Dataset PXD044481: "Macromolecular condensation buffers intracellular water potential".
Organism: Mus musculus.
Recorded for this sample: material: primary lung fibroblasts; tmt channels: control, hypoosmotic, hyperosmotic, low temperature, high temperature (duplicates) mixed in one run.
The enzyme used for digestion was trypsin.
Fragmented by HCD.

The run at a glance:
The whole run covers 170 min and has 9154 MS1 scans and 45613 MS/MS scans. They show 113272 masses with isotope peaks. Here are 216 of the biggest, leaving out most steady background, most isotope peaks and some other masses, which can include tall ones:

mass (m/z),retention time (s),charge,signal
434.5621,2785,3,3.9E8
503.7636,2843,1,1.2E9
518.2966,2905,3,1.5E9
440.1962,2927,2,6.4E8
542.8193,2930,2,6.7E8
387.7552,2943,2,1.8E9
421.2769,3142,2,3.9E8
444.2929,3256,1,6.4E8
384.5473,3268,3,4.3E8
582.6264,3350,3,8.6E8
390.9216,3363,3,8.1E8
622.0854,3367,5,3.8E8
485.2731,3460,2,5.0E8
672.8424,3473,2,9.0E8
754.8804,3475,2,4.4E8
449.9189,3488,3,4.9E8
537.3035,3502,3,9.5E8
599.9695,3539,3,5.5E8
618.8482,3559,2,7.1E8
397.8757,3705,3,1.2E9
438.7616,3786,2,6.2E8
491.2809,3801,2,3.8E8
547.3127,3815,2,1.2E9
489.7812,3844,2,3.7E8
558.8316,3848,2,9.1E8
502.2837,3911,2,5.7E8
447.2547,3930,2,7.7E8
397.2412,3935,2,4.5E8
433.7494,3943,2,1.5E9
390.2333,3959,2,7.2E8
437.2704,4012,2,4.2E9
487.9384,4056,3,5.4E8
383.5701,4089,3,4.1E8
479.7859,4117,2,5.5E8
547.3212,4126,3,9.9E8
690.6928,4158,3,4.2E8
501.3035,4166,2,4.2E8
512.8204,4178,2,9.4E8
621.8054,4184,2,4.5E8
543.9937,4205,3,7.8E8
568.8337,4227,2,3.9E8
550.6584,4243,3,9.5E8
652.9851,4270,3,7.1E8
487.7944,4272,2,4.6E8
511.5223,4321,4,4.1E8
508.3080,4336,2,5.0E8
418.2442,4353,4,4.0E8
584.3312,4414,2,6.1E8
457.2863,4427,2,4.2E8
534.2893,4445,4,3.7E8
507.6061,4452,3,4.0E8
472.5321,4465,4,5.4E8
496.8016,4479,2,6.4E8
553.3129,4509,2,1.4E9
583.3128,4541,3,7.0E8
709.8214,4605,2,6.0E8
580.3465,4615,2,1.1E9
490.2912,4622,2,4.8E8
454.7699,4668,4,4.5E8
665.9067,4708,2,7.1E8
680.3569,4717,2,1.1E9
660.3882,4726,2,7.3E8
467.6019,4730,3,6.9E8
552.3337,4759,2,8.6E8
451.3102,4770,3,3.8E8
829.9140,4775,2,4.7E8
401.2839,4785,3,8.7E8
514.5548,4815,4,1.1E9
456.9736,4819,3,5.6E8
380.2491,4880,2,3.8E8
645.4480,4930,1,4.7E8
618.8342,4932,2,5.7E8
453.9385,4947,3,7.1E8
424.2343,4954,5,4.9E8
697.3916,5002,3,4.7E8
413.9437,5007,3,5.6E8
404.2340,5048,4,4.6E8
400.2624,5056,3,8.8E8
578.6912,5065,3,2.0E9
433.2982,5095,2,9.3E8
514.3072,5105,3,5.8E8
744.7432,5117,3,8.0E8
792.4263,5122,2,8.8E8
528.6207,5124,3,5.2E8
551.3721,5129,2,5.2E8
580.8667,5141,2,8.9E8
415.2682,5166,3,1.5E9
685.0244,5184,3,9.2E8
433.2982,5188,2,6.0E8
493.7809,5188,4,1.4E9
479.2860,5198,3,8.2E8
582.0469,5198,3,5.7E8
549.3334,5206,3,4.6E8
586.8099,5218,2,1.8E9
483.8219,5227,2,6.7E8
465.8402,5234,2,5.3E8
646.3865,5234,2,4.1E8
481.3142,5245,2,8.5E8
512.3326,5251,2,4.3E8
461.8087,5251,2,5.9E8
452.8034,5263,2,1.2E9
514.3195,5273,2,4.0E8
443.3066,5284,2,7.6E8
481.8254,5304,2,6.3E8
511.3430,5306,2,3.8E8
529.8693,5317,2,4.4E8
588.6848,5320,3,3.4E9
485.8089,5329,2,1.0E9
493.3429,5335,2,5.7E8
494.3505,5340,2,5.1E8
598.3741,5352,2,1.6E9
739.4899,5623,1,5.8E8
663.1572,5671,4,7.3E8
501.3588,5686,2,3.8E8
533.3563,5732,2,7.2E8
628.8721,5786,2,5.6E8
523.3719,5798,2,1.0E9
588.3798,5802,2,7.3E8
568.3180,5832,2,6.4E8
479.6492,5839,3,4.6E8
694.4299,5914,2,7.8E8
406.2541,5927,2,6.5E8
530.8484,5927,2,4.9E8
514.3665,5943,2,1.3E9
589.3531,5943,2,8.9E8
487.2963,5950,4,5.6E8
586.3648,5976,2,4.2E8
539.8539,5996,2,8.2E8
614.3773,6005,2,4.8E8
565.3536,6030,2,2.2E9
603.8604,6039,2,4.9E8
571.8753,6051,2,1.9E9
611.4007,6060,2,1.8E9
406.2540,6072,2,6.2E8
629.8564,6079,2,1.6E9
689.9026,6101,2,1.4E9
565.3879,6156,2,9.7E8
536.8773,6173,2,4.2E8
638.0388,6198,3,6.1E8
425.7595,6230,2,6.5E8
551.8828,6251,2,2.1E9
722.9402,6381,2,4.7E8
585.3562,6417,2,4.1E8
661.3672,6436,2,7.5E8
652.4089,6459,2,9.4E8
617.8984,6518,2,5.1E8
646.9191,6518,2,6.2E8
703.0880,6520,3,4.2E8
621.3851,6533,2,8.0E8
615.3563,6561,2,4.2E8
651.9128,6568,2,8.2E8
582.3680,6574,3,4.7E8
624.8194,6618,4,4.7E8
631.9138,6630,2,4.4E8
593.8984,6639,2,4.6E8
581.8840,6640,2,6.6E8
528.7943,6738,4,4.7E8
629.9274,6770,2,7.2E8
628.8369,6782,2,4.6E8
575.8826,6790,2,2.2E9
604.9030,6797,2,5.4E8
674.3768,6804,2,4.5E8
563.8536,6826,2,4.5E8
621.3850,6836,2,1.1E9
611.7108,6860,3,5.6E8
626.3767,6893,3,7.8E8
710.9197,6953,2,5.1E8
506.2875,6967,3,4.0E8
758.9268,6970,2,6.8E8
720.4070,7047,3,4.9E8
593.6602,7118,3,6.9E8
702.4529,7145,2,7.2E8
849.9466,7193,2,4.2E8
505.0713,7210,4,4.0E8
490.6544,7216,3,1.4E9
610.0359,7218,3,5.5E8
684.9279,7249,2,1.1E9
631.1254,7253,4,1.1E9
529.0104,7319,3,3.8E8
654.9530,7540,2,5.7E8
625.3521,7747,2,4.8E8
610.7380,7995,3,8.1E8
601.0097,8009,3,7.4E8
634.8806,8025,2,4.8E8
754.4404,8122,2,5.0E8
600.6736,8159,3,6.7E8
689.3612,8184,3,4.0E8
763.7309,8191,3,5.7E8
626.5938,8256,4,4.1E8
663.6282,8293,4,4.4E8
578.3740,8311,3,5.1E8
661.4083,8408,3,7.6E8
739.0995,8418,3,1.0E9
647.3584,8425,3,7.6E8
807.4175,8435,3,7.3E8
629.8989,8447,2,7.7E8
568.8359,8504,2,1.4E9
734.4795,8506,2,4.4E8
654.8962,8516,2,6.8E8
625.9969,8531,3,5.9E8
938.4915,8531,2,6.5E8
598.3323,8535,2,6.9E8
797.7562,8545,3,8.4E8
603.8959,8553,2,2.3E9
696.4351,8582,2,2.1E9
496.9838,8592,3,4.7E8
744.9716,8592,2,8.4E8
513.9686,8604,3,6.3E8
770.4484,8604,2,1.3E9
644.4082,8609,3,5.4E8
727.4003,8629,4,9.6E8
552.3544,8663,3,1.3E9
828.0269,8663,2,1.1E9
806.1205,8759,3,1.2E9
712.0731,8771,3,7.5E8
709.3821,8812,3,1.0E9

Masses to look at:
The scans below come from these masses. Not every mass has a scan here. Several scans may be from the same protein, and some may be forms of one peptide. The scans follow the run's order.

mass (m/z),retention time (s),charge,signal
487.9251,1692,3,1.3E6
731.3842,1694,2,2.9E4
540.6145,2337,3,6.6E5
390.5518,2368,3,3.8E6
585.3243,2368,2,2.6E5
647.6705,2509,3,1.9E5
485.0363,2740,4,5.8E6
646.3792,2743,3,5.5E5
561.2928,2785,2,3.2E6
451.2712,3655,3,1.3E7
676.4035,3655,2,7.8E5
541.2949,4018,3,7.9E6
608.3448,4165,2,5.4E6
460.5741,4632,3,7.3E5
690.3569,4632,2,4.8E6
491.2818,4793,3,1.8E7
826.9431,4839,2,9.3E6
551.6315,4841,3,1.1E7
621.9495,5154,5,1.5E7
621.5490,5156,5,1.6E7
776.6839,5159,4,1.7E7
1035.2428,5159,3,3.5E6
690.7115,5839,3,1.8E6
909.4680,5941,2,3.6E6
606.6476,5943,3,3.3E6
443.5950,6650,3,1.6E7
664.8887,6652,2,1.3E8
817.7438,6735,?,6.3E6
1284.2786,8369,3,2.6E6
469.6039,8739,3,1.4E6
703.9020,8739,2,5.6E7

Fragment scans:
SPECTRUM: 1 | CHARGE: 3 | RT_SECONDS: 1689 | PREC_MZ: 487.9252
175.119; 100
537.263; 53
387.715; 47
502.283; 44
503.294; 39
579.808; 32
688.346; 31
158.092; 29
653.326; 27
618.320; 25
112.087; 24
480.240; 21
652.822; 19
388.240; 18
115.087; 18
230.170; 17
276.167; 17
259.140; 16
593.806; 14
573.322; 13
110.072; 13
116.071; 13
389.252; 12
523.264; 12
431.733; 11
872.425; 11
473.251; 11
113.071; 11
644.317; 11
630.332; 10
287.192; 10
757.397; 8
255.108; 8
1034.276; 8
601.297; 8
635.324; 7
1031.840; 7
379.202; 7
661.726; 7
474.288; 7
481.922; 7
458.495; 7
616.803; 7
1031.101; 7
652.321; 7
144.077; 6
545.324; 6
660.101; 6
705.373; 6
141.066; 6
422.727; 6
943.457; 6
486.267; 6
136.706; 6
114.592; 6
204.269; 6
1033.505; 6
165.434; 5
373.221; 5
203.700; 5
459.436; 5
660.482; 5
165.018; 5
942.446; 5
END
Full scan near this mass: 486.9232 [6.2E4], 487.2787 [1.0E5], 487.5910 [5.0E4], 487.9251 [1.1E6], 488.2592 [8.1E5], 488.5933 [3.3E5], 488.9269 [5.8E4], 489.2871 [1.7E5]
Best match: [+229.1629]-GTNADRDNLTR (prob. 0.99)
Peak assignments: 112.087 R-NH3 immonium | 158.092 y1-NH3 | 175.119 y1 | 230.170 tag ion | 259.140 y2-NH3 | 276.167 y2 | 287.192 b1 | 379.202 y6-NH3²⁺ | 387.715 y6²⁺ | 388.240 b2 | 389.252 y3 | 422.727 b6²⁺ | 474.288 a3 | 480.240 b7²⁺ | 481.922 precursor-H2O³⁺ | 486.267 y4-NH3 | 502.283 b3 | 503.294 y4 | 537.263 b8²⁺ | 545.324 a4 | 573.322 b4 | 593.806 b9²⁺ | 601.297 y5-NH3 | 618.320 y5 | 635.324 b10-H2O²⁺ | 688.346 b5 | 757.397 y6-NH3 | 872.425 y7-NH3 | 942.446 b7-NH3 | 943.457 y8-NH3

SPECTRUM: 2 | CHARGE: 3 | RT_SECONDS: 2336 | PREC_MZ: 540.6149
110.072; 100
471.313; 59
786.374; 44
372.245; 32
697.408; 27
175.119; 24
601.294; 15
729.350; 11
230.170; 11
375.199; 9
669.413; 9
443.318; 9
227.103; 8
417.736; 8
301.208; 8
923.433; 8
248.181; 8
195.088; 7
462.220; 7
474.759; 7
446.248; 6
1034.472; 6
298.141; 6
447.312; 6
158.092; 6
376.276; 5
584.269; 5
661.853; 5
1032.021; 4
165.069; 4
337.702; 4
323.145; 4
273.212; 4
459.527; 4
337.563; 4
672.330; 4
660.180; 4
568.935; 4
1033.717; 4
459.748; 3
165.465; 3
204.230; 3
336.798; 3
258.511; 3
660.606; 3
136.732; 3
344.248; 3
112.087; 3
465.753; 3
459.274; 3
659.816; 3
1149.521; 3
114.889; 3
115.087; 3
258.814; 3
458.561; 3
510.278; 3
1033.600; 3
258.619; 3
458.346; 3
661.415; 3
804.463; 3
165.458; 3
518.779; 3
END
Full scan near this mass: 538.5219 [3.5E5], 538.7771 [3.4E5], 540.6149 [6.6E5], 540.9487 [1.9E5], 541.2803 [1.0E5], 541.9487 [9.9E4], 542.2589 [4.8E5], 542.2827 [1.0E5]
Best match: [+229.1629]-AAVPEHGGAPEAER (prob. 0.99)
Peak assignments: 110.072 H immonium | 112.087 R-NH3 immonium | 158.092 y1-NH3 | 175.119 y1 | 195.088 internal HG | 227.103 internal PE | 230.170 tag ion | 273.212 a1 | 298.141 internal APE | 301.208 b1 | 323.145 internal HGGA | 344.248 a2 | 372.245 b2 | 375.199 y3 | 417.736 b6²⁺ | 443.318 a3 | 446.248 b7²⁺ | 462.220 y9²⁺ | 465.753 b8-H2O²⁺ | 471.313 b3 | 474.759 b8²⁺ | 510.278 b9²⁺ | 584.269 y5-NH3 | 601.294 y5 | 669.413 a5 | 672.330 y6 | 697.408 b5 | 729.350 y7 | 786.374 y8 | 923.433 y9 | 1034.472 y10-H2O | 1149.521 y11

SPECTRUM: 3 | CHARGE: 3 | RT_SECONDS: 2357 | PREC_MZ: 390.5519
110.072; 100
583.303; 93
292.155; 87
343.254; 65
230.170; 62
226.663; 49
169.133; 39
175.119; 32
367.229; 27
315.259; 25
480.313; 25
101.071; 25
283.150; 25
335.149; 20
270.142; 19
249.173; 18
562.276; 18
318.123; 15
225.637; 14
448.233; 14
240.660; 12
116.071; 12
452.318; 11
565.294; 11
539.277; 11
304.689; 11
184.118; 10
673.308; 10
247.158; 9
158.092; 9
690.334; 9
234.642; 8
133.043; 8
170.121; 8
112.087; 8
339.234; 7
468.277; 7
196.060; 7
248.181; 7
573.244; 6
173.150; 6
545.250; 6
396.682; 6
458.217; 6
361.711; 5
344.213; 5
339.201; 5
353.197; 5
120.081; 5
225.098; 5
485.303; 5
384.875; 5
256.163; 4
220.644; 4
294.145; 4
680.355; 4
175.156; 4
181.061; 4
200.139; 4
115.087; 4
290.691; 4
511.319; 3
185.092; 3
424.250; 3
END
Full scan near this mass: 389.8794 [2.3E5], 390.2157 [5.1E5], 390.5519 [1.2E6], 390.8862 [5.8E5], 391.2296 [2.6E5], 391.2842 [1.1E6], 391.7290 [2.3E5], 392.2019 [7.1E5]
Best match: [+229.1629]-LHQNIC[+57.0215]R (prob. 0.99)
Peak assignments: 101.071 Q immonium | 110.072 H immonium | 112.087 R-NH3 immonium | 133.043 C(cam) immonium | 158.092 y1-NH3 | 175.119 y1 | 230.170 tag ion | 240.660 b2²⁺ | 304.689 b3²⁺ | 315.259 a1 | 318.123 y2-NH3 | 335.149 y2 | 343.254 b1 | 353.197 b4-NH3²⁺ | 361.711 b4²⁺ | 384.875 precursor-NH3³⁺ | 448.233 y3 | 452.318 a2 | 480.313 b2 | 545.250 y4-NH3 | 562.276 y4 | 673.308 y5-NH3 | 690.334 y5

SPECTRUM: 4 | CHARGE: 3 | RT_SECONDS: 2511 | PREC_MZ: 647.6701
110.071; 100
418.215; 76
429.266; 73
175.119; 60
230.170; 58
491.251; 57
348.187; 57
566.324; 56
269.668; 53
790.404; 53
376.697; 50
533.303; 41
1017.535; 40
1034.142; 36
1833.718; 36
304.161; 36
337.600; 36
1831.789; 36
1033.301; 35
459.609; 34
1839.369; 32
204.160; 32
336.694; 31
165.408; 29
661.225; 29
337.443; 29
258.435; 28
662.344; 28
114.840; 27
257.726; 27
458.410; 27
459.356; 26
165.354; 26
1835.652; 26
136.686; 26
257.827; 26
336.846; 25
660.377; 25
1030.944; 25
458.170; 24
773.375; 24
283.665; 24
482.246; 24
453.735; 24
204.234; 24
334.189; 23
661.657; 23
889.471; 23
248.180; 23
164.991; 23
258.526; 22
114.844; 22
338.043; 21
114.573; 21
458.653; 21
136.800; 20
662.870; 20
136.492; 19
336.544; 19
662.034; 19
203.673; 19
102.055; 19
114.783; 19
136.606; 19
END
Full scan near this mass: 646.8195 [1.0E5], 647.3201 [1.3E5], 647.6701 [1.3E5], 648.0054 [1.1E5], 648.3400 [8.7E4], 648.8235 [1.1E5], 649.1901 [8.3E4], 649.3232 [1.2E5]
Best match: [+229.1629]-AQHEGTAGAVQEGSITR (prob. 0.99)
Peak assignments: 102.055 E immonium | 110.071 H immonium | 175.119 y1 | 230.170 tag ion | 283.665 b3²⁺ | 348.187 b4²⁺ | 376.697 b5²⁺ | 418.215 b6-H2O²⁺ | 429.266 b2 | 453.735 b7-H2O²⁺ | 482.246 b8-H2O²⁺ | 491.251 b8²⁺ | 533.303 y5 | 566.324 b3 | 662.344 y6 | 773.375 y7-NH3 | 790.404 y7 | 889.471 y8 | 1017.535 y10

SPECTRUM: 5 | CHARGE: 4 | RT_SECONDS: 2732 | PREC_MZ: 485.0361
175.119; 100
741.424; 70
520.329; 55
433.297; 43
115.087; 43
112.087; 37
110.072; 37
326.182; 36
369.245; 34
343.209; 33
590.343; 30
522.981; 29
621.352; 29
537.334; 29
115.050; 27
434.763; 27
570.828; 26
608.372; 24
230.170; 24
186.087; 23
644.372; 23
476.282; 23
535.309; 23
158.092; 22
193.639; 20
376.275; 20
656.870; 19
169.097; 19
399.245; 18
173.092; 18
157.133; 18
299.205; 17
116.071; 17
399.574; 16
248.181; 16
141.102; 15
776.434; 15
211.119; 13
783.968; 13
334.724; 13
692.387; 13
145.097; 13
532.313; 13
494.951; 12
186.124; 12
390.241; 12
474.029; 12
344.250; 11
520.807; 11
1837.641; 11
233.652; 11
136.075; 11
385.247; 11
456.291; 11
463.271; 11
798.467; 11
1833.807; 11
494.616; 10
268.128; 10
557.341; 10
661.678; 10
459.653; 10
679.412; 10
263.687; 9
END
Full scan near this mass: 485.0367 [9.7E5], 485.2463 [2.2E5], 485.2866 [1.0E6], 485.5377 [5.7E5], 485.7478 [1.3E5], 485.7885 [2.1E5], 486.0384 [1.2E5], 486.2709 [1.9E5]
Best match: [+229.1629]-RPAAATATARPSTLPAR (prob. 0.99)
Peak assignments: 112.087 R-NH3 immonium | 141.102 internal PA-CO | 145.097 internal AT-CO | 158.092 y1-NH3 | 169.097 internal PA | 173.092 internal AT | 175.119 y1 | 193.639 b1²⁺ | 230.170 tag ion | 233.652 b2-NH3²⁺ | 326.182 y3-NH3 | 343.209 y3 | 390.241 b6-H2O²⁺ | 399.245 b6²⁺ | 399.574 b10³⁺ | 434.763 b7²⁺ | 456.291 y4 | 476.282 b8-H2O²⁺ | 494.616 b13³⁺ | 494.951 b13³⁺ 13C | 520.807 b9²⁺ | 532.313 b14³⁺ | 535.309 y10²⁺ | 537.334 b3-NH3 | 557.341 y5 | 570.828 y11²⁺ | 590.343 b10-NH3²⁺ | 608.372 b4-NH3 | 621.352 y12²⁺ | 644.372 y6 | 656.870 y13²⁺ | 679.412 b5-NH3 | 692.387 y14²⁺ | 741.424 y7 | 776.434 y16²⁺

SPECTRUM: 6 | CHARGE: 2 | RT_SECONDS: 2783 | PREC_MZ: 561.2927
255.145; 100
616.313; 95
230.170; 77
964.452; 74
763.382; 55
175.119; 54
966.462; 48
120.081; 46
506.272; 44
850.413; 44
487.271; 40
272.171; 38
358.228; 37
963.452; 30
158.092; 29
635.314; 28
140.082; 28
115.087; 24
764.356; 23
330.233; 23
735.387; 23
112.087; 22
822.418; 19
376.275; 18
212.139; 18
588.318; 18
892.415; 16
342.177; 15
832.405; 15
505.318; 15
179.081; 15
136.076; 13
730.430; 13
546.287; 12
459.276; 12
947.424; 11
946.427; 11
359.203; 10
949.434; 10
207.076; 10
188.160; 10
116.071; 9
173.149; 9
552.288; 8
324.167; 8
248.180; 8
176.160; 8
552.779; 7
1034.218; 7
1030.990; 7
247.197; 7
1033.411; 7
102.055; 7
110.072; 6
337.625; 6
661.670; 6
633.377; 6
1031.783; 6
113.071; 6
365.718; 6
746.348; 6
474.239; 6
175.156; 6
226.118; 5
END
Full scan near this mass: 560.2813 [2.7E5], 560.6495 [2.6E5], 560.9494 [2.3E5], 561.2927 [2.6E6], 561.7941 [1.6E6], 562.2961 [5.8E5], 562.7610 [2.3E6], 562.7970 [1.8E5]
Best match: [+229.1629]-QEEFSPR (prob. 0.99)
Peak assignments: 102.055 E immonium | 112.087 R-NH3 immonium | 120.081 F immonium | 158.092 y1-NH3 | 175.119 y1 | 230.170 tag ion | 255.145 y2-NH3 | 272.171 y2 | 330.233 a1 | 342.177 y3-NH3 | 358.228 b1 | 359.203 y3 | 459.276 a2 | 487.271 b2 | 506.272 y4 | 552.288 precursor-H2O²⁺ | 552.779 precursor-NH3²⁺ | 588.318 a3 | 616.313 b3 | 635.314 y5 | 735.387 a4 | 746.348 b4-NH3 | 763.382 b4 | 764.356 y6 | 822.418 a5 | 832.405 b5-H2O | 850.413 b5

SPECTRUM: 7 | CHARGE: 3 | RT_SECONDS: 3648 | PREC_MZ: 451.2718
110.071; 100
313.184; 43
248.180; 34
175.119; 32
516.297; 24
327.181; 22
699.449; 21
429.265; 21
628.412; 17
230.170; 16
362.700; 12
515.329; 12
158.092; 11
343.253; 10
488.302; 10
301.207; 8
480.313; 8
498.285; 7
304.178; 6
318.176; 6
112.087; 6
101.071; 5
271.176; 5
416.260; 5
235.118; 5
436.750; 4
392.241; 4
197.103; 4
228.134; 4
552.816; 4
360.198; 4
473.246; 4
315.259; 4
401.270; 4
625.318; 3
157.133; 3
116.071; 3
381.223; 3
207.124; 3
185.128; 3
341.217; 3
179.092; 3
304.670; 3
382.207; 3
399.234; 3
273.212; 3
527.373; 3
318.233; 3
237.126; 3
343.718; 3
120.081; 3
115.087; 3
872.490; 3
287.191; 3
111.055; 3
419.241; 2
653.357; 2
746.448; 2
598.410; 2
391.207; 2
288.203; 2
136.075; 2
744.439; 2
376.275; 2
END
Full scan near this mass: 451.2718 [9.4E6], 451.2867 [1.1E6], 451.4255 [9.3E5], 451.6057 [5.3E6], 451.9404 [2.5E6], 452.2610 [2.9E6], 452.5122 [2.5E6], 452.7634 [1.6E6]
Best match: [+229.1629]-AQSHALVQLR (prob. 0.99)
Peak assignments: 101.071 Q immonium | 110.071 H immonium | 112.087 R-NH3 immonium | 157.133 internal AL-CO | 158.092 y1-NH3 | 175.119 y1 | 185.128 internal AL | 228.134 internal VQ | 230.170 tag ion | 271.176 y2-NH3 | 273.212 a1 | 288.203 y2 | 301.207 b1 | 318.176 b4-H2O²⁺ | 327.181 b4²⁺ | 341.217 internal LVQ | 362.700 b5²⁺ | 399.234 y3-NH3 | 401.270 a2 | 416.260 y3 | 419.241 b6²⁺ | 429.265 b2 | 488.302 a3 | 498.285 b3-H2O | 515.329 y4 | 516.297 b3 | 628.412 y5 | 653.357 b4 | 699.449 y6

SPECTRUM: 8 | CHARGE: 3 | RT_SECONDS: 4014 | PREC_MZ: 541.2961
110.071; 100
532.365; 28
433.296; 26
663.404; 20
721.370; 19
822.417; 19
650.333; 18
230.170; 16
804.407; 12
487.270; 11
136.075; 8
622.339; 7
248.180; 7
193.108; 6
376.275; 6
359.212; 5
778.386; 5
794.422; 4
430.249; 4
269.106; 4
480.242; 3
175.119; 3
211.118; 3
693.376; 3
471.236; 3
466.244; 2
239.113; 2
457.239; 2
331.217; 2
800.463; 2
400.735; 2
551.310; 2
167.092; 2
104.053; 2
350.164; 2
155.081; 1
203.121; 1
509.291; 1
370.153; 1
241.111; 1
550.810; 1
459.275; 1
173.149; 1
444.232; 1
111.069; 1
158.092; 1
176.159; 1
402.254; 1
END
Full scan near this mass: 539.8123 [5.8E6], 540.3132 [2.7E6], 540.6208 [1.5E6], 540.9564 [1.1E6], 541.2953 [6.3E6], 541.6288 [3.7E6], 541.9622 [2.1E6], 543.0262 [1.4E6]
Best match: [+229.1629]-EAGYATHMVGK[+229.1629] (prob. 0.99)
Peak assignments: 104.053 M immonium | 110.071 H immonium | 136.075 Y immonium | 211.118 internal TH-CO | 230.170 tag ion | 239.113 internal TH | 241.111 internal HM-CO | 269.106 internal HM | 331.217 a1 | 359.212 b1 | 370.153 internal THM | 376.275 y1 | 400.735 y5²⁺ | 402.254 a2 | 430.249 b2 | 433.296 y2 | 459.275 a3 | 471.236 b7-H2O²⁺ | 480.242 b7²⁺ | 487.270 b3 | 532.365 y3 | 622.339 a4 | 650.333 b4 | 663.404 y4 | 693.376 a5 | 721.370 b5 | 794.422 a6 | 800.463 y5 | 804.407 b6-H2O | 822.417 b6

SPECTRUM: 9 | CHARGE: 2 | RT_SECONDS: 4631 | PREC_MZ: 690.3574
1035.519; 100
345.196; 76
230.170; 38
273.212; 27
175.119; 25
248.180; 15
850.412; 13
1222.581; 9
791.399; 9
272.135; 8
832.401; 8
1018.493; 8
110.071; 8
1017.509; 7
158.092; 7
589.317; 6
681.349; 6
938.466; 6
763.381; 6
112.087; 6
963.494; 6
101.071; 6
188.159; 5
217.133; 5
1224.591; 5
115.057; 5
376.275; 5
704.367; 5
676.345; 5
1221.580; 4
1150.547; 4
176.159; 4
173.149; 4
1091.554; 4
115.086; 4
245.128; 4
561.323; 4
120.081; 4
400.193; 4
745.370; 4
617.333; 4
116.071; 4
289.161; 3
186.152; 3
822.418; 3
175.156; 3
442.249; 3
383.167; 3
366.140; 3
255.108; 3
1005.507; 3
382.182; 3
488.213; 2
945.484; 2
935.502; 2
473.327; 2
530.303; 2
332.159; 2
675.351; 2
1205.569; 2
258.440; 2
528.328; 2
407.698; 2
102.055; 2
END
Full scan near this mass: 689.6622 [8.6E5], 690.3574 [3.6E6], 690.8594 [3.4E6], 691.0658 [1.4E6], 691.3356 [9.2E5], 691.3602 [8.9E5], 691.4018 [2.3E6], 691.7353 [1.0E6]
Best match: [+229.1629]-DPFSSSLQNR (prob. 0.99)
Peak assignments: 101.071 Q immonium | 112.087 R-NH3 immonium | 120.081 F immonium | 158.092 y1-NH3 | 175.119 y1 | 217.133 internal PF-CO | 230.170 tag ion | 245.128 internal PF | 272.135 y2-NH3 | 289.161 y2 | 332.159 internal PFS | 345.196 b1 | 400.193 y3-NH3 | 442.249 b2 | 530.303 y4 | 561.323 a3 | 589.317 b3 | 617.333 y5 | 676.345 b4 | 681.349 precursor-H2O²⁺ | 704.367 y6 | 745.370 b5-H2O | 763.381 b5 | 791.399 y7 | 822.418 a6 | 832.401 b6-H2O | 850.412 b6 | 935.502 a7 | 938.466 y8 | 945.484 b7-H2O | 963.494 b7 | 1017.509 y9-H2O | 1018.493 y9-NH3 | 1035.519 y9 | 1091.554 b8

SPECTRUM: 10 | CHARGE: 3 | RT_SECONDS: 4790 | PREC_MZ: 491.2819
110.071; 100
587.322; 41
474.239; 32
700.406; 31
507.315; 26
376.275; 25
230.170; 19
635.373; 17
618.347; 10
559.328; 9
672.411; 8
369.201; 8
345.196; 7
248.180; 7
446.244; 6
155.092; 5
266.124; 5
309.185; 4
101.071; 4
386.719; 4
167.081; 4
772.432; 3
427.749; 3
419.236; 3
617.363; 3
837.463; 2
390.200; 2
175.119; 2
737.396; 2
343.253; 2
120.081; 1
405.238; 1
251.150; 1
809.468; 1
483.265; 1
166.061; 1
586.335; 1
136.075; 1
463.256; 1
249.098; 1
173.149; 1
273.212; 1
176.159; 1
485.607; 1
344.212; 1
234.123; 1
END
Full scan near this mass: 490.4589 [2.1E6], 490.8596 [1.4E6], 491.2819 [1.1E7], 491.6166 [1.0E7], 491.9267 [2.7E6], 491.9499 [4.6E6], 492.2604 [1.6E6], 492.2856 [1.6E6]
Best match: [+229.1629]-DELLHQMK[+229.1629] (prob. 0.99)
Peak assignments: 101.071 Q immonium | 110.071 H immonium | 230.170 tag ion | 251.150 internal LH | 266.124 internal HQ | 345.196 b1 | 376.275 y1 | 386.719 y4²⁺ | 419.236 b5²⁺ | 446.244 a2 | 474.239 b2 | 483.265 b6²⁺ | 485.607 precursor-NH3³⁺ | 507.315 y2 | 559.328 a3 | 587.322 b3 | 617.363 y3-H2O | 618.347 y3-NH3 | 635.373 y3 | 672.411 a4 | 700.406 b4 | 772.432 y4 | 809.468 a5 | 837.463 b5

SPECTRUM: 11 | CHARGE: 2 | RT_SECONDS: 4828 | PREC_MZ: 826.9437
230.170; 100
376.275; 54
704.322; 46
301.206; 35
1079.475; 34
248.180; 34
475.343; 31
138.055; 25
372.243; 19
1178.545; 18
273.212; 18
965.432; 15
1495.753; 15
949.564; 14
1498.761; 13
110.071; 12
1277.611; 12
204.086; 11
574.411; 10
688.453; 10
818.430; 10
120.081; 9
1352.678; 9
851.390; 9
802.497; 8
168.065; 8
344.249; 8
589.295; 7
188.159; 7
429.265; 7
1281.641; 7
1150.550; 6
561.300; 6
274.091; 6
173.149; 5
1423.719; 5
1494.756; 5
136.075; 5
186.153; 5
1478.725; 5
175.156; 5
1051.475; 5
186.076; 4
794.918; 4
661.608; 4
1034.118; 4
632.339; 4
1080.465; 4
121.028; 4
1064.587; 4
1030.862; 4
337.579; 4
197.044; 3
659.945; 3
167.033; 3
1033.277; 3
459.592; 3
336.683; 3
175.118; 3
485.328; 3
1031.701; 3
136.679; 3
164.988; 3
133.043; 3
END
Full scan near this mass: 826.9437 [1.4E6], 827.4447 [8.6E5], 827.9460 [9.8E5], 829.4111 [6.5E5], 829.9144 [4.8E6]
Best match: [+229.1629]-AAGC[+57.0215]DFNNVVK[+229.1629] (prob. 0.99)
Peak assignments: 120.081 F immonium | 133.043 C(cam) immonium | 230.170 tag ion | 273.212 a1 | 301.206 b1 | 344.249 a2 | 372.243 b2 | 376.275 y1 | 429.265 b3 | 475.343 y2 | 561.300 a4 | 574.411 y3 | 589.295 b4 | 688.453 y4 | 704.322 b5 | 802.497 y5 | 818.430 precursor-NH3²⁺ | 851.390 b6 | 949.564 y6 | 965.432 b7 | 1051.475 a8 | 1064.587 y7 | 1079.475 b8 | 1150.550 a9 | 1178.545 b9 | 1277.611 b10 | 1281.641 y9 | 1352.678 y10

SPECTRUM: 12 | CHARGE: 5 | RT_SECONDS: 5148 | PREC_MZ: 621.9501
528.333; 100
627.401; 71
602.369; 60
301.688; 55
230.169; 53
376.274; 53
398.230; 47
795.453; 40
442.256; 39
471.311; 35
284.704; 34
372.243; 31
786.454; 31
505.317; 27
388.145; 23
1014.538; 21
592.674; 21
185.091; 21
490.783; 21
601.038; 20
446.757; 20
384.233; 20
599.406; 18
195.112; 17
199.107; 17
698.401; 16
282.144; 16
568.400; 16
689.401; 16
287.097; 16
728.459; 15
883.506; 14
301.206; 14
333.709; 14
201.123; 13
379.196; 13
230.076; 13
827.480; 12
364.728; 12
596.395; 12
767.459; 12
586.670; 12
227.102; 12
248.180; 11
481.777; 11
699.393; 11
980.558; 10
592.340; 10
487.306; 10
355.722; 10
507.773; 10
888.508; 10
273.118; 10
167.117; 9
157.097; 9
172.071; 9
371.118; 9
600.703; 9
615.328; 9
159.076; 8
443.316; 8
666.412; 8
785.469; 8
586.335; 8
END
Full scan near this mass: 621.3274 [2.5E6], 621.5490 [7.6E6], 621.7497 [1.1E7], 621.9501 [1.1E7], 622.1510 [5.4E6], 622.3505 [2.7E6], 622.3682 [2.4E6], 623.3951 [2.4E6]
Best match: [+229.1629]-AAVGVTGNDITTPPNK[+229.1629]EPPPSPEK[+229.1629] with an M+2 precursor (prob. 0.90); alternatively [+229.1629]-AAVGVTGNDITTPPN[+0.9840]K[+229.1629]EPPPSPEK[+229.1629] with an M+1 precursor (prob. 0.10)
Peak assignments for the leading candidate: 157.097 internal VG | 159.076 internal TG | 167.117 internal PP-CO | 172.071 internal GN | 185.091 internal PS | 195.112 internal PP | 199.107 internal TP | 201.123 internal VT | 227.102 internal EP | 230.076 internal ND | 230.169 tag ion | 273.118 internal TGN | 282.144 internal PPS | 287.097 internal GND | 301.206 b1 | 301.688 y3²⁺ | 372.243 b2 | 376.274 y1 | 379.196 internal PPPS | 388.145 internal TGND | 442.256 y6²⁺ | 443.316 a3 | 471.311 b3 | 481.777 y7-H2O²⁺ | 487.306 y2-H2O | 490.783 y7²⁺ | 505.317 y2 | 528.333 b4 | 592.340 y12³⁺ | 592.674 y12³⁺ 13C | 599.406 a5 | 602.369 y3 | 627.401 b5 | 666.412 internal PPNK[+229.1629] | 689.401 y4 | 698.401 internal PNK[+229.1629]E | 767.459 b7-H2O | 785.469 b7 | 786.454 y5 | 795.453 internal PPNK[+229.1629]E | 883.506 y6 | 980.558 y7 | 1014.538 b9

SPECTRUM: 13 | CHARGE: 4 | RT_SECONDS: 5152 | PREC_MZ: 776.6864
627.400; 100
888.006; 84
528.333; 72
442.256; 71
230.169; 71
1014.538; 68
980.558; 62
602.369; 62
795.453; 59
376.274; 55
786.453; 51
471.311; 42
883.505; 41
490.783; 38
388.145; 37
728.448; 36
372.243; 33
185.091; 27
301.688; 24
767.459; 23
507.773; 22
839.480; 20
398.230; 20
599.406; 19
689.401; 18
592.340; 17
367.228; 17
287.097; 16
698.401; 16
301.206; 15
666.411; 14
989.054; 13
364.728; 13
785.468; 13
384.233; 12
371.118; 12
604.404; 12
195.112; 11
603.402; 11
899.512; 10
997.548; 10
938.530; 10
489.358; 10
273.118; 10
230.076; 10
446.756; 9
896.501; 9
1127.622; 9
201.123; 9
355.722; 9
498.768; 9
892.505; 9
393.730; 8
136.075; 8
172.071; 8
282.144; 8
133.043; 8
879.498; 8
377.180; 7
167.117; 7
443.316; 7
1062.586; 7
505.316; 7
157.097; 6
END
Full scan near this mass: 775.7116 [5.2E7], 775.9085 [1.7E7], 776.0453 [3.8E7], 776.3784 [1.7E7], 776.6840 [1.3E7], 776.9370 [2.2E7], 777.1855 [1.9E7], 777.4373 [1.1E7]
Best match: [+229.1629]-AAVGVTGNDITTPPNK[+229.1629]EPPPSPEK[+229.1629] (prob. 0.99)
Peak assignments: 157.097 internal VG | 167.117 internal PP-CO | 172.071 internal GN | 185.091 internal PS | 195.112 internal PP | 201.123 internal VT | 230.076 internal ND | 230.169 tag ion | 273.118 internal TGN | 282.144 internal PPS | 287.097 internal GND | 301.206 b1 | 301.688 y3²⁺ | 372.243 b2 | 376.274 y1 | 388.145 internal TGND | 393.730 y5²⁺ | 442.256 y6²⁺ | 443.316 a3 | 471.311 b3 | 490.783 y7²⁺ | 505.316 y2 | 528.333 b4 | 592.340 y12³⁺ | 599.406 a5 | 602.369 y3 | 627.400 b5 | 666.411 internal PPNK[+229.1629] | 689.401 y4 | 698.401 internal PNK[+229.1629]E | 728.448 b6 | 767.459 b7-H2O | 785.468 b7 | 786.453 y5 | 795.453 internal PPNK[+229.1629]E | 839.480 y11²⁺ | 879.498 y12-NH3²⁺ | 883.505 y6 | 888.006 y12²⁺ | 892.505 internal PPNK[+229.1629]EP | 899.512 b8 | 938.530 y13²⁺ | 980.558 y7 | 989.054 y14²⁺ | 1014.538 b9 | 1062.586 b17²⁺ | 1127.622 b10

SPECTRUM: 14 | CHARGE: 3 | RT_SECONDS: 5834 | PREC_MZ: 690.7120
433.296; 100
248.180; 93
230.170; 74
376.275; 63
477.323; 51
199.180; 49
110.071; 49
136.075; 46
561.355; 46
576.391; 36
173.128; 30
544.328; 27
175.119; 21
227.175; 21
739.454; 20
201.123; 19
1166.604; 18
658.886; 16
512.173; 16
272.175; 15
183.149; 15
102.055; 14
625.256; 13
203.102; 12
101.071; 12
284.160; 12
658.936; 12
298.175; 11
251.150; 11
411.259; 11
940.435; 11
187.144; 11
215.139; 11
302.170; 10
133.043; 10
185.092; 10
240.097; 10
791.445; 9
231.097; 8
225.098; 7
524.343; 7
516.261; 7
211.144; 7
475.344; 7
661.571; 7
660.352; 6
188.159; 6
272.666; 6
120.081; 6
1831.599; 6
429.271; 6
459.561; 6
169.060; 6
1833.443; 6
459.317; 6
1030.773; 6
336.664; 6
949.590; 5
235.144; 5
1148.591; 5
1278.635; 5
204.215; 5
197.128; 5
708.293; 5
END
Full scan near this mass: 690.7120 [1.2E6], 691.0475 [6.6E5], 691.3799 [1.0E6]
Best match: LLTTILHSDGDLTEQGK[+229.1629] (prob. 0.99)
Peak assignments: 101.071 Q immonium | 102.055 E immonium | 110.071 H immonium | 199.180 a2 | 227.175 b2 | 230.170 tag ion | 272.666 y3-NH3²⁺ | 376.275 y1 | 411.259 b4-H2O | 429.271 b4 | 433.296 y2 | 524.343 b5-H2O | 544.328 y3-NH3 | 561.355 y3 | 791.445 y5 | 1148.591 b11-H2O | 1166.604 b11 | 1278.635 y10

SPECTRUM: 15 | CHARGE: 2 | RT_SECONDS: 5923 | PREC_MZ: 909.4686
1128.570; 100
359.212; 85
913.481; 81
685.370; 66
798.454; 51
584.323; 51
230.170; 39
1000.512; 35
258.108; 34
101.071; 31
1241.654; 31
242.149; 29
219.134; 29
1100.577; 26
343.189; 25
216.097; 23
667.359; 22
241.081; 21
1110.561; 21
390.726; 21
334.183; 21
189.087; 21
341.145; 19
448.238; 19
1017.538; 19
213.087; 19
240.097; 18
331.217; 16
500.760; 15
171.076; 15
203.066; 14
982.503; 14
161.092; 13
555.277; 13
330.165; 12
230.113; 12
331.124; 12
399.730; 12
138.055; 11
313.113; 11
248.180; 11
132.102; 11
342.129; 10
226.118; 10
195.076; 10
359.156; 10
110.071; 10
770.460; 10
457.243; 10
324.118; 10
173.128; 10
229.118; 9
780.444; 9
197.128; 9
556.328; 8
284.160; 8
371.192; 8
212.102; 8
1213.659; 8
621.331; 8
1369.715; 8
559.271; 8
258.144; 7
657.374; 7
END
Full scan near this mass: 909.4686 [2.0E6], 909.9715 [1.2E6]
Best match: [+229.1629]-EPQTLDSQIQETSI (prob. 0.99)
Peak assignments: 101.071 Q immonium | 132.102 y1 | 161.092 internal TS-CO | 171.076 internal TS-H2O | 189.087 internal TS | 203.066 internal DS | 212.102 internal QT-H2O | 216.097 internal SQ | 219.134 y2 | 226.118 internal PQ | 229.118 internal LD | 230.113 internal QT | 230.170 tag ion | 240.097 internal QE-H2O | 242.149 internal QI | 258.108 internal QE | 313.113 internal DSQ-H2O | 330.165 internal TLD | 331.124 internal DSQ | 331.217 a1 | 341.145 internal QET-H2O | 359.156 internal QET | 359.212 b1 | 371.192 internal IQE | 555.277 internal PQTLD | 556.328 a3 | 559.271 y5-H2O | 584.323 b3 | 657.374 a4 | 667.359 b4-H2O | 685.370 b4 | 770.460 a5 | 780.444 b5-H2O | 798.454 b5 | 913.481 b6 | 982.503 b7-H2O | 1000.512 b7 | 1100.577 a8 | 1110.561 b8-H2O | 1128.570 b8 | 1213.659 a9 | 1241.654 b9 | 1369.715 b10

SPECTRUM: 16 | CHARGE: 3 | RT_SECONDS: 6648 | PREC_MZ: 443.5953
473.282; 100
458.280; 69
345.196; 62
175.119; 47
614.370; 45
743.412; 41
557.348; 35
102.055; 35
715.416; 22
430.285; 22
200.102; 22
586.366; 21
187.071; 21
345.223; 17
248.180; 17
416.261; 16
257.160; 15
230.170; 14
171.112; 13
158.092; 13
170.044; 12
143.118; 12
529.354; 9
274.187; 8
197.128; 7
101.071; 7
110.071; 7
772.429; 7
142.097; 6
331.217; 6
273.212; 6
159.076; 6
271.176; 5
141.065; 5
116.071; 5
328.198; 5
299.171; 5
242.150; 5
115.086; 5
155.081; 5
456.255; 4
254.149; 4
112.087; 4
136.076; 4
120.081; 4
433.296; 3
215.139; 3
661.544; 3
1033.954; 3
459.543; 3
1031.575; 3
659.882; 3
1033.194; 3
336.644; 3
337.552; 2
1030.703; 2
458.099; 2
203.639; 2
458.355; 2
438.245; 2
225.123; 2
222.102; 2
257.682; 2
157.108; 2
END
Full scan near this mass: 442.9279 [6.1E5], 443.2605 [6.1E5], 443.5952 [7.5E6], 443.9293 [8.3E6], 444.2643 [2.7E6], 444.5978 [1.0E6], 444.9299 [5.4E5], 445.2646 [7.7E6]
Best match: [+229.1629]-DLVGELGAAVR (prob. 0.99)
Peak assignments: 102.055 E immonium | 112.087 R-NH3 immonium | 143.118 internal LG-CO | 157.108 y1-H2O | 158.092 y1-NH3 | 159.076 internal GE-CO | 171.112 internal LG | 175.119 y1 | 187.071 internal GE | 200.102 internal GAA | 230.170 tag ion | 242.150 internal LGA | 257.160 y2-NH3 | 274.187 y2 | 299.171 internal GAAV | 328.198 y3-NH3 | 345.196 b1 | 345.223 y3 | 416.261 y4 | 430.285 a2 | 456.255 y5-NH3 | 458.280 b2 | 473.282 y5 | 529.354 a3 | 557.348 b3 | 586.366 y6 | 614.370 b4 | 715.416 a5 | 743.412 b5 | 772.429 y8

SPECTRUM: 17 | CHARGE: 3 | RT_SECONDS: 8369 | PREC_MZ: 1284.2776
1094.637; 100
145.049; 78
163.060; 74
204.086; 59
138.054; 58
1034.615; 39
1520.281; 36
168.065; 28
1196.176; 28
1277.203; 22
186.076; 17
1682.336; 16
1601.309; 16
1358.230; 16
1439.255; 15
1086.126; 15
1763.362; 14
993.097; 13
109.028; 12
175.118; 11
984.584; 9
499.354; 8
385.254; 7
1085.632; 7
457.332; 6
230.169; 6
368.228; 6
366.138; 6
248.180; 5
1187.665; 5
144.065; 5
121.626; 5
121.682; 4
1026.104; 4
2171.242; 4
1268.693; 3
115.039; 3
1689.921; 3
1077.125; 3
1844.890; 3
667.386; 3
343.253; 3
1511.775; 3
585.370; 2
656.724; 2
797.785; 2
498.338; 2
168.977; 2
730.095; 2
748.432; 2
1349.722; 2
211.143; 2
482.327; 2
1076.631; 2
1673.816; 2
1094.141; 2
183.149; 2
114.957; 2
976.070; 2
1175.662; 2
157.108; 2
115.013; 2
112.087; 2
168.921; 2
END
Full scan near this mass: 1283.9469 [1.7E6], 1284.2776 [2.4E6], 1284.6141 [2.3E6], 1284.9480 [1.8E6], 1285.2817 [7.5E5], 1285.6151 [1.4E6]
Best match: [+229.1629]-LRPIVIAMN[+1864.6342]YSLPLR with an M+1 precursor (prob. 0.90)
Peak assignments: 112.087 R-NH3 immonium | 138.054 HexNAc fragment | 144.065 HexNAc fragment | 157.108 y1-H2O | 168.065 HexNAc-2H2O | 175.118 y1 | 183.149 internal PI-CO | 186.076 HexNAc-H2O | 204.086 HexNAc | 211.143 internal PI | 230.169 tag ion | 343.253 b1 | 366.138 HexHexNAc | 368.228 y3-NH3 | 385.254 y3 | 482.327 b2-NH3 | 498.338 y4 | 499.354 b2 | 585.370 y5 | 730.095 Y1³⁺ | 748.432 y6 | 797.785 Y2³⁺ | 993.097 Y0²⁺ | 1094.637 Y1²⁺ | 1196.176 Y2²⁺ | 1277.203 Y3²⁺ | 1358.230 Y4²⁺ | 1439.255 Y5²⁺

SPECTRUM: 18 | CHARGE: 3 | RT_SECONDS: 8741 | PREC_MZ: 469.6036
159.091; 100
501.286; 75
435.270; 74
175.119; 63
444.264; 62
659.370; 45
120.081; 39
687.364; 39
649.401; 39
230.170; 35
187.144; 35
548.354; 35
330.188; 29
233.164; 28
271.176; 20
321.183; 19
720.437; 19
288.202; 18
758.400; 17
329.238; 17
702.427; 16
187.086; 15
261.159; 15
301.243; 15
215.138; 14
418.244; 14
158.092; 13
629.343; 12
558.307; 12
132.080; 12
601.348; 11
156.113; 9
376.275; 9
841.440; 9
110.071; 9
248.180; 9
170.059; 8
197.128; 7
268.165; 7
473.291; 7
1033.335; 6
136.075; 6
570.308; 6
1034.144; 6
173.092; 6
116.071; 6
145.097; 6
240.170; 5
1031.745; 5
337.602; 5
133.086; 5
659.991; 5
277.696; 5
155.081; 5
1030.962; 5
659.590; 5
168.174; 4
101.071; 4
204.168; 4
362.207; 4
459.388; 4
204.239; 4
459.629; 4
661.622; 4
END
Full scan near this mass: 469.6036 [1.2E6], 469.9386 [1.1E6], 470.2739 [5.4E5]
Best match: [+229.1629]-VDGWATLFLR (prob. 0.99)
Peak assignments: 120.081 F immonium | 145.097 internal AT-CO | 155.081 internal AT-H2O | 158.092 y1-NH3 | 159.091 W immonium | 173.092 internal AT | 175.119 y1 | 187.144 internal TL-CO | 197.128 internal TL-H2O | 215.138 internal TL | 230.170 tag ion | 233.164 internal LF-CO | 261.159 internal LF | 271.176 y2-NH3 | 288.202 y2 | 301.243 a1 | 329.238 b1 | 362.207 internal TLF | 418.244 y3-NH3 | 435.270 y3 | 444.264 b2 | 473.291 a3 | 501.286 b3 | 548.354 y4 | 649.401 y5 | 659.370 a4 | 687.364 b4 | 702.427 y6-H2O | 720.437 y6 | 758.400 b5 | 841.440 b6-H2O

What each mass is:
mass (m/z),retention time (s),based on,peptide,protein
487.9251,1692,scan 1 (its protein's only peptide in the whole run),[+229.1629]-GTNADRDNLTR,Casp6 (rests on one peptide)
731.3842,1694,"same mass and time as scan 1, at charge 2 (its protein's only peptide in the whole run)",[+229.1629]-GTNADRDNLTR,Casp6 (rests on one peptide)
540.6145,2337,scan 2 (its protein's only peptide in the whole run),[+229.1629]-AAVPEHGGAPEAER,Klf9 (rests on one peptide)
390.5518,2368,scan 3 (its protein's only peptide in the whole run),[+229.1629]-LHQNIC[+57.0215]R,Farsb (rests on one peptide)
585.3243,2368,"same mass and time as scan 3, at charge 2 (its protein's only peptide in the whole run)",[+229.1629]-LHQNIC[+57.0215]R,Farsb (rests on one peptide)
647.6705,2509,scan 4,[+229.1629]-AQHEGTAGAVQEGSITR,Ncor1
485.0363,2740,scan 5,[+229.1629]-RPAAATATARPSTLPAR,Map4
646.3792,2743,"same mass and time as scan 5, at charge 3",[+229.1629]-RPAAATATARPSTLPAR,Map4
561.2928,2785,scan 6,[+229.1629]-QEEFSPR,Ncor1
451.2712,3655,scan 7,[+229.1629]-AQSHALVQLR,Gpkow
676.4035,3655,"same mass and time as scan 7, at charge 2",[+229.1629]-AQSHALVQLR,Gpkow
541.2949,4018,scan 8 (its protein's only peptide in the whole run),[+229.1629]-EAGYATHMVGK[+229.1629],Arsb (rests on one peptide)
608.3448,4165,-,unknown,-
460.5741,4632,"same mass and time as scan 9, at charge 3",[+229.1629]-DPFSSSLQNR,Dhx30
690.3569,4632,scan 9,[+229.1629]-DPFSSSLQNR,Dhx30
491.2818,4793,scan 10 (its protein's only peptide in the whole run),[+229.1629]-DELLHQMK[+229.1629],Bltp3b (rests on one peptide)
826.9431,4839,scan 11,[+229.1629]-AAGC[+57.0215]DFNNVVK[+229.1629],Rida
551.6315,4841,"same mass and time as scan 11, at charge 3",[+229.1629]-AAGC[+57.0215]DFNNVVK[+229.1629],Rida
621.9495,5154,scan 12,[+229.1629]-AAVGVTGNDITTPPNK[+229.1629]EPPPSPEK[+229.1629] with an M+2 precursor,Map4
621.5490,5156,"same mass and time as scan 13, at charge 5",[+229.1629]-AAVGVTGNDITTPPNK[+229.1629]EPPPSPEK[+229.1629],Map4
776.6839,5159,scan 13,[+229.1629]-AAVGVTGNDITTPPNK[+229.1629]EPPPSPEK[+229.1629],Map4
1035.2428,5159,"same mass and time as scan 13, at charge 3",[+229.1629]-AAVGVTGNDITTPPNK[+229.1629]EPPPSPEK[+229.1629],Map4
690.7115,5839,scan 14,LLTTILHSDGDLTEQGK[+229.1629],Pds5b
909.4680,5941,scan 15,[+229.1629]-EPQTLDSQIQETSI,Map4
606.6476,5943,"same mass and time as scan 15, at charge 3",[+229.1629]-EPQTLDSQIQETSI,Map4
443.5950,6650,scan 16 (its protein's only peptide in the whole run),[+229.1629]-DLVGELGAAVR,Fuca1 (rests on one peptide)
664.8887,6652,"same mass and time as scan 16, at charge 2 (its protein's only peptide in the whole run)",[+229.1629]-DLVGELGAAVR,Fuca1 (rests on one peptide)
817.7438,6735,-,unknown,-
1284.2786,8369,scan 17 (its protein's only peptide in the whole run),[+229.1629]-LRPIVIAMN[+1864.6342]YSLPLR with an M+1 precursor,Itga3 (rests on one peptide)
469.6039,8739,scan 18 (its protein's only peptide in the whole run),[+229.1629]-VDGWATLFLR,Itga3 (rests on one peptide)
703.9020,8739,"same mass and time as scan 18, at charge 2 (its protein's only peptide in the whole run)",[+229.1629]-VDGWATLFLR,Itga3 (rests on one peptide)

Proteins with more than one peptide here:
- Scans 4 and 6: 2 peptides of Nuclear receptor corepressor 1 (Ncor1, Q5PRE9). These scans cover residues 1069-1075 and 1088-1104 of its 2387 residues.
- Scans 5, 12, 13 and 15: 3 peptides of Microtubule-associated protein 4 (Map4, P27546). These scans cover residues 647-670, 726-742 and 1112-1125 of its 1125 residues.
- Scans 17 and 18: 2 peptides of Integrin alpha-3 (Itga3, Q62470). These scans cover residues 566-580 and 952-961 of its 1053 residues.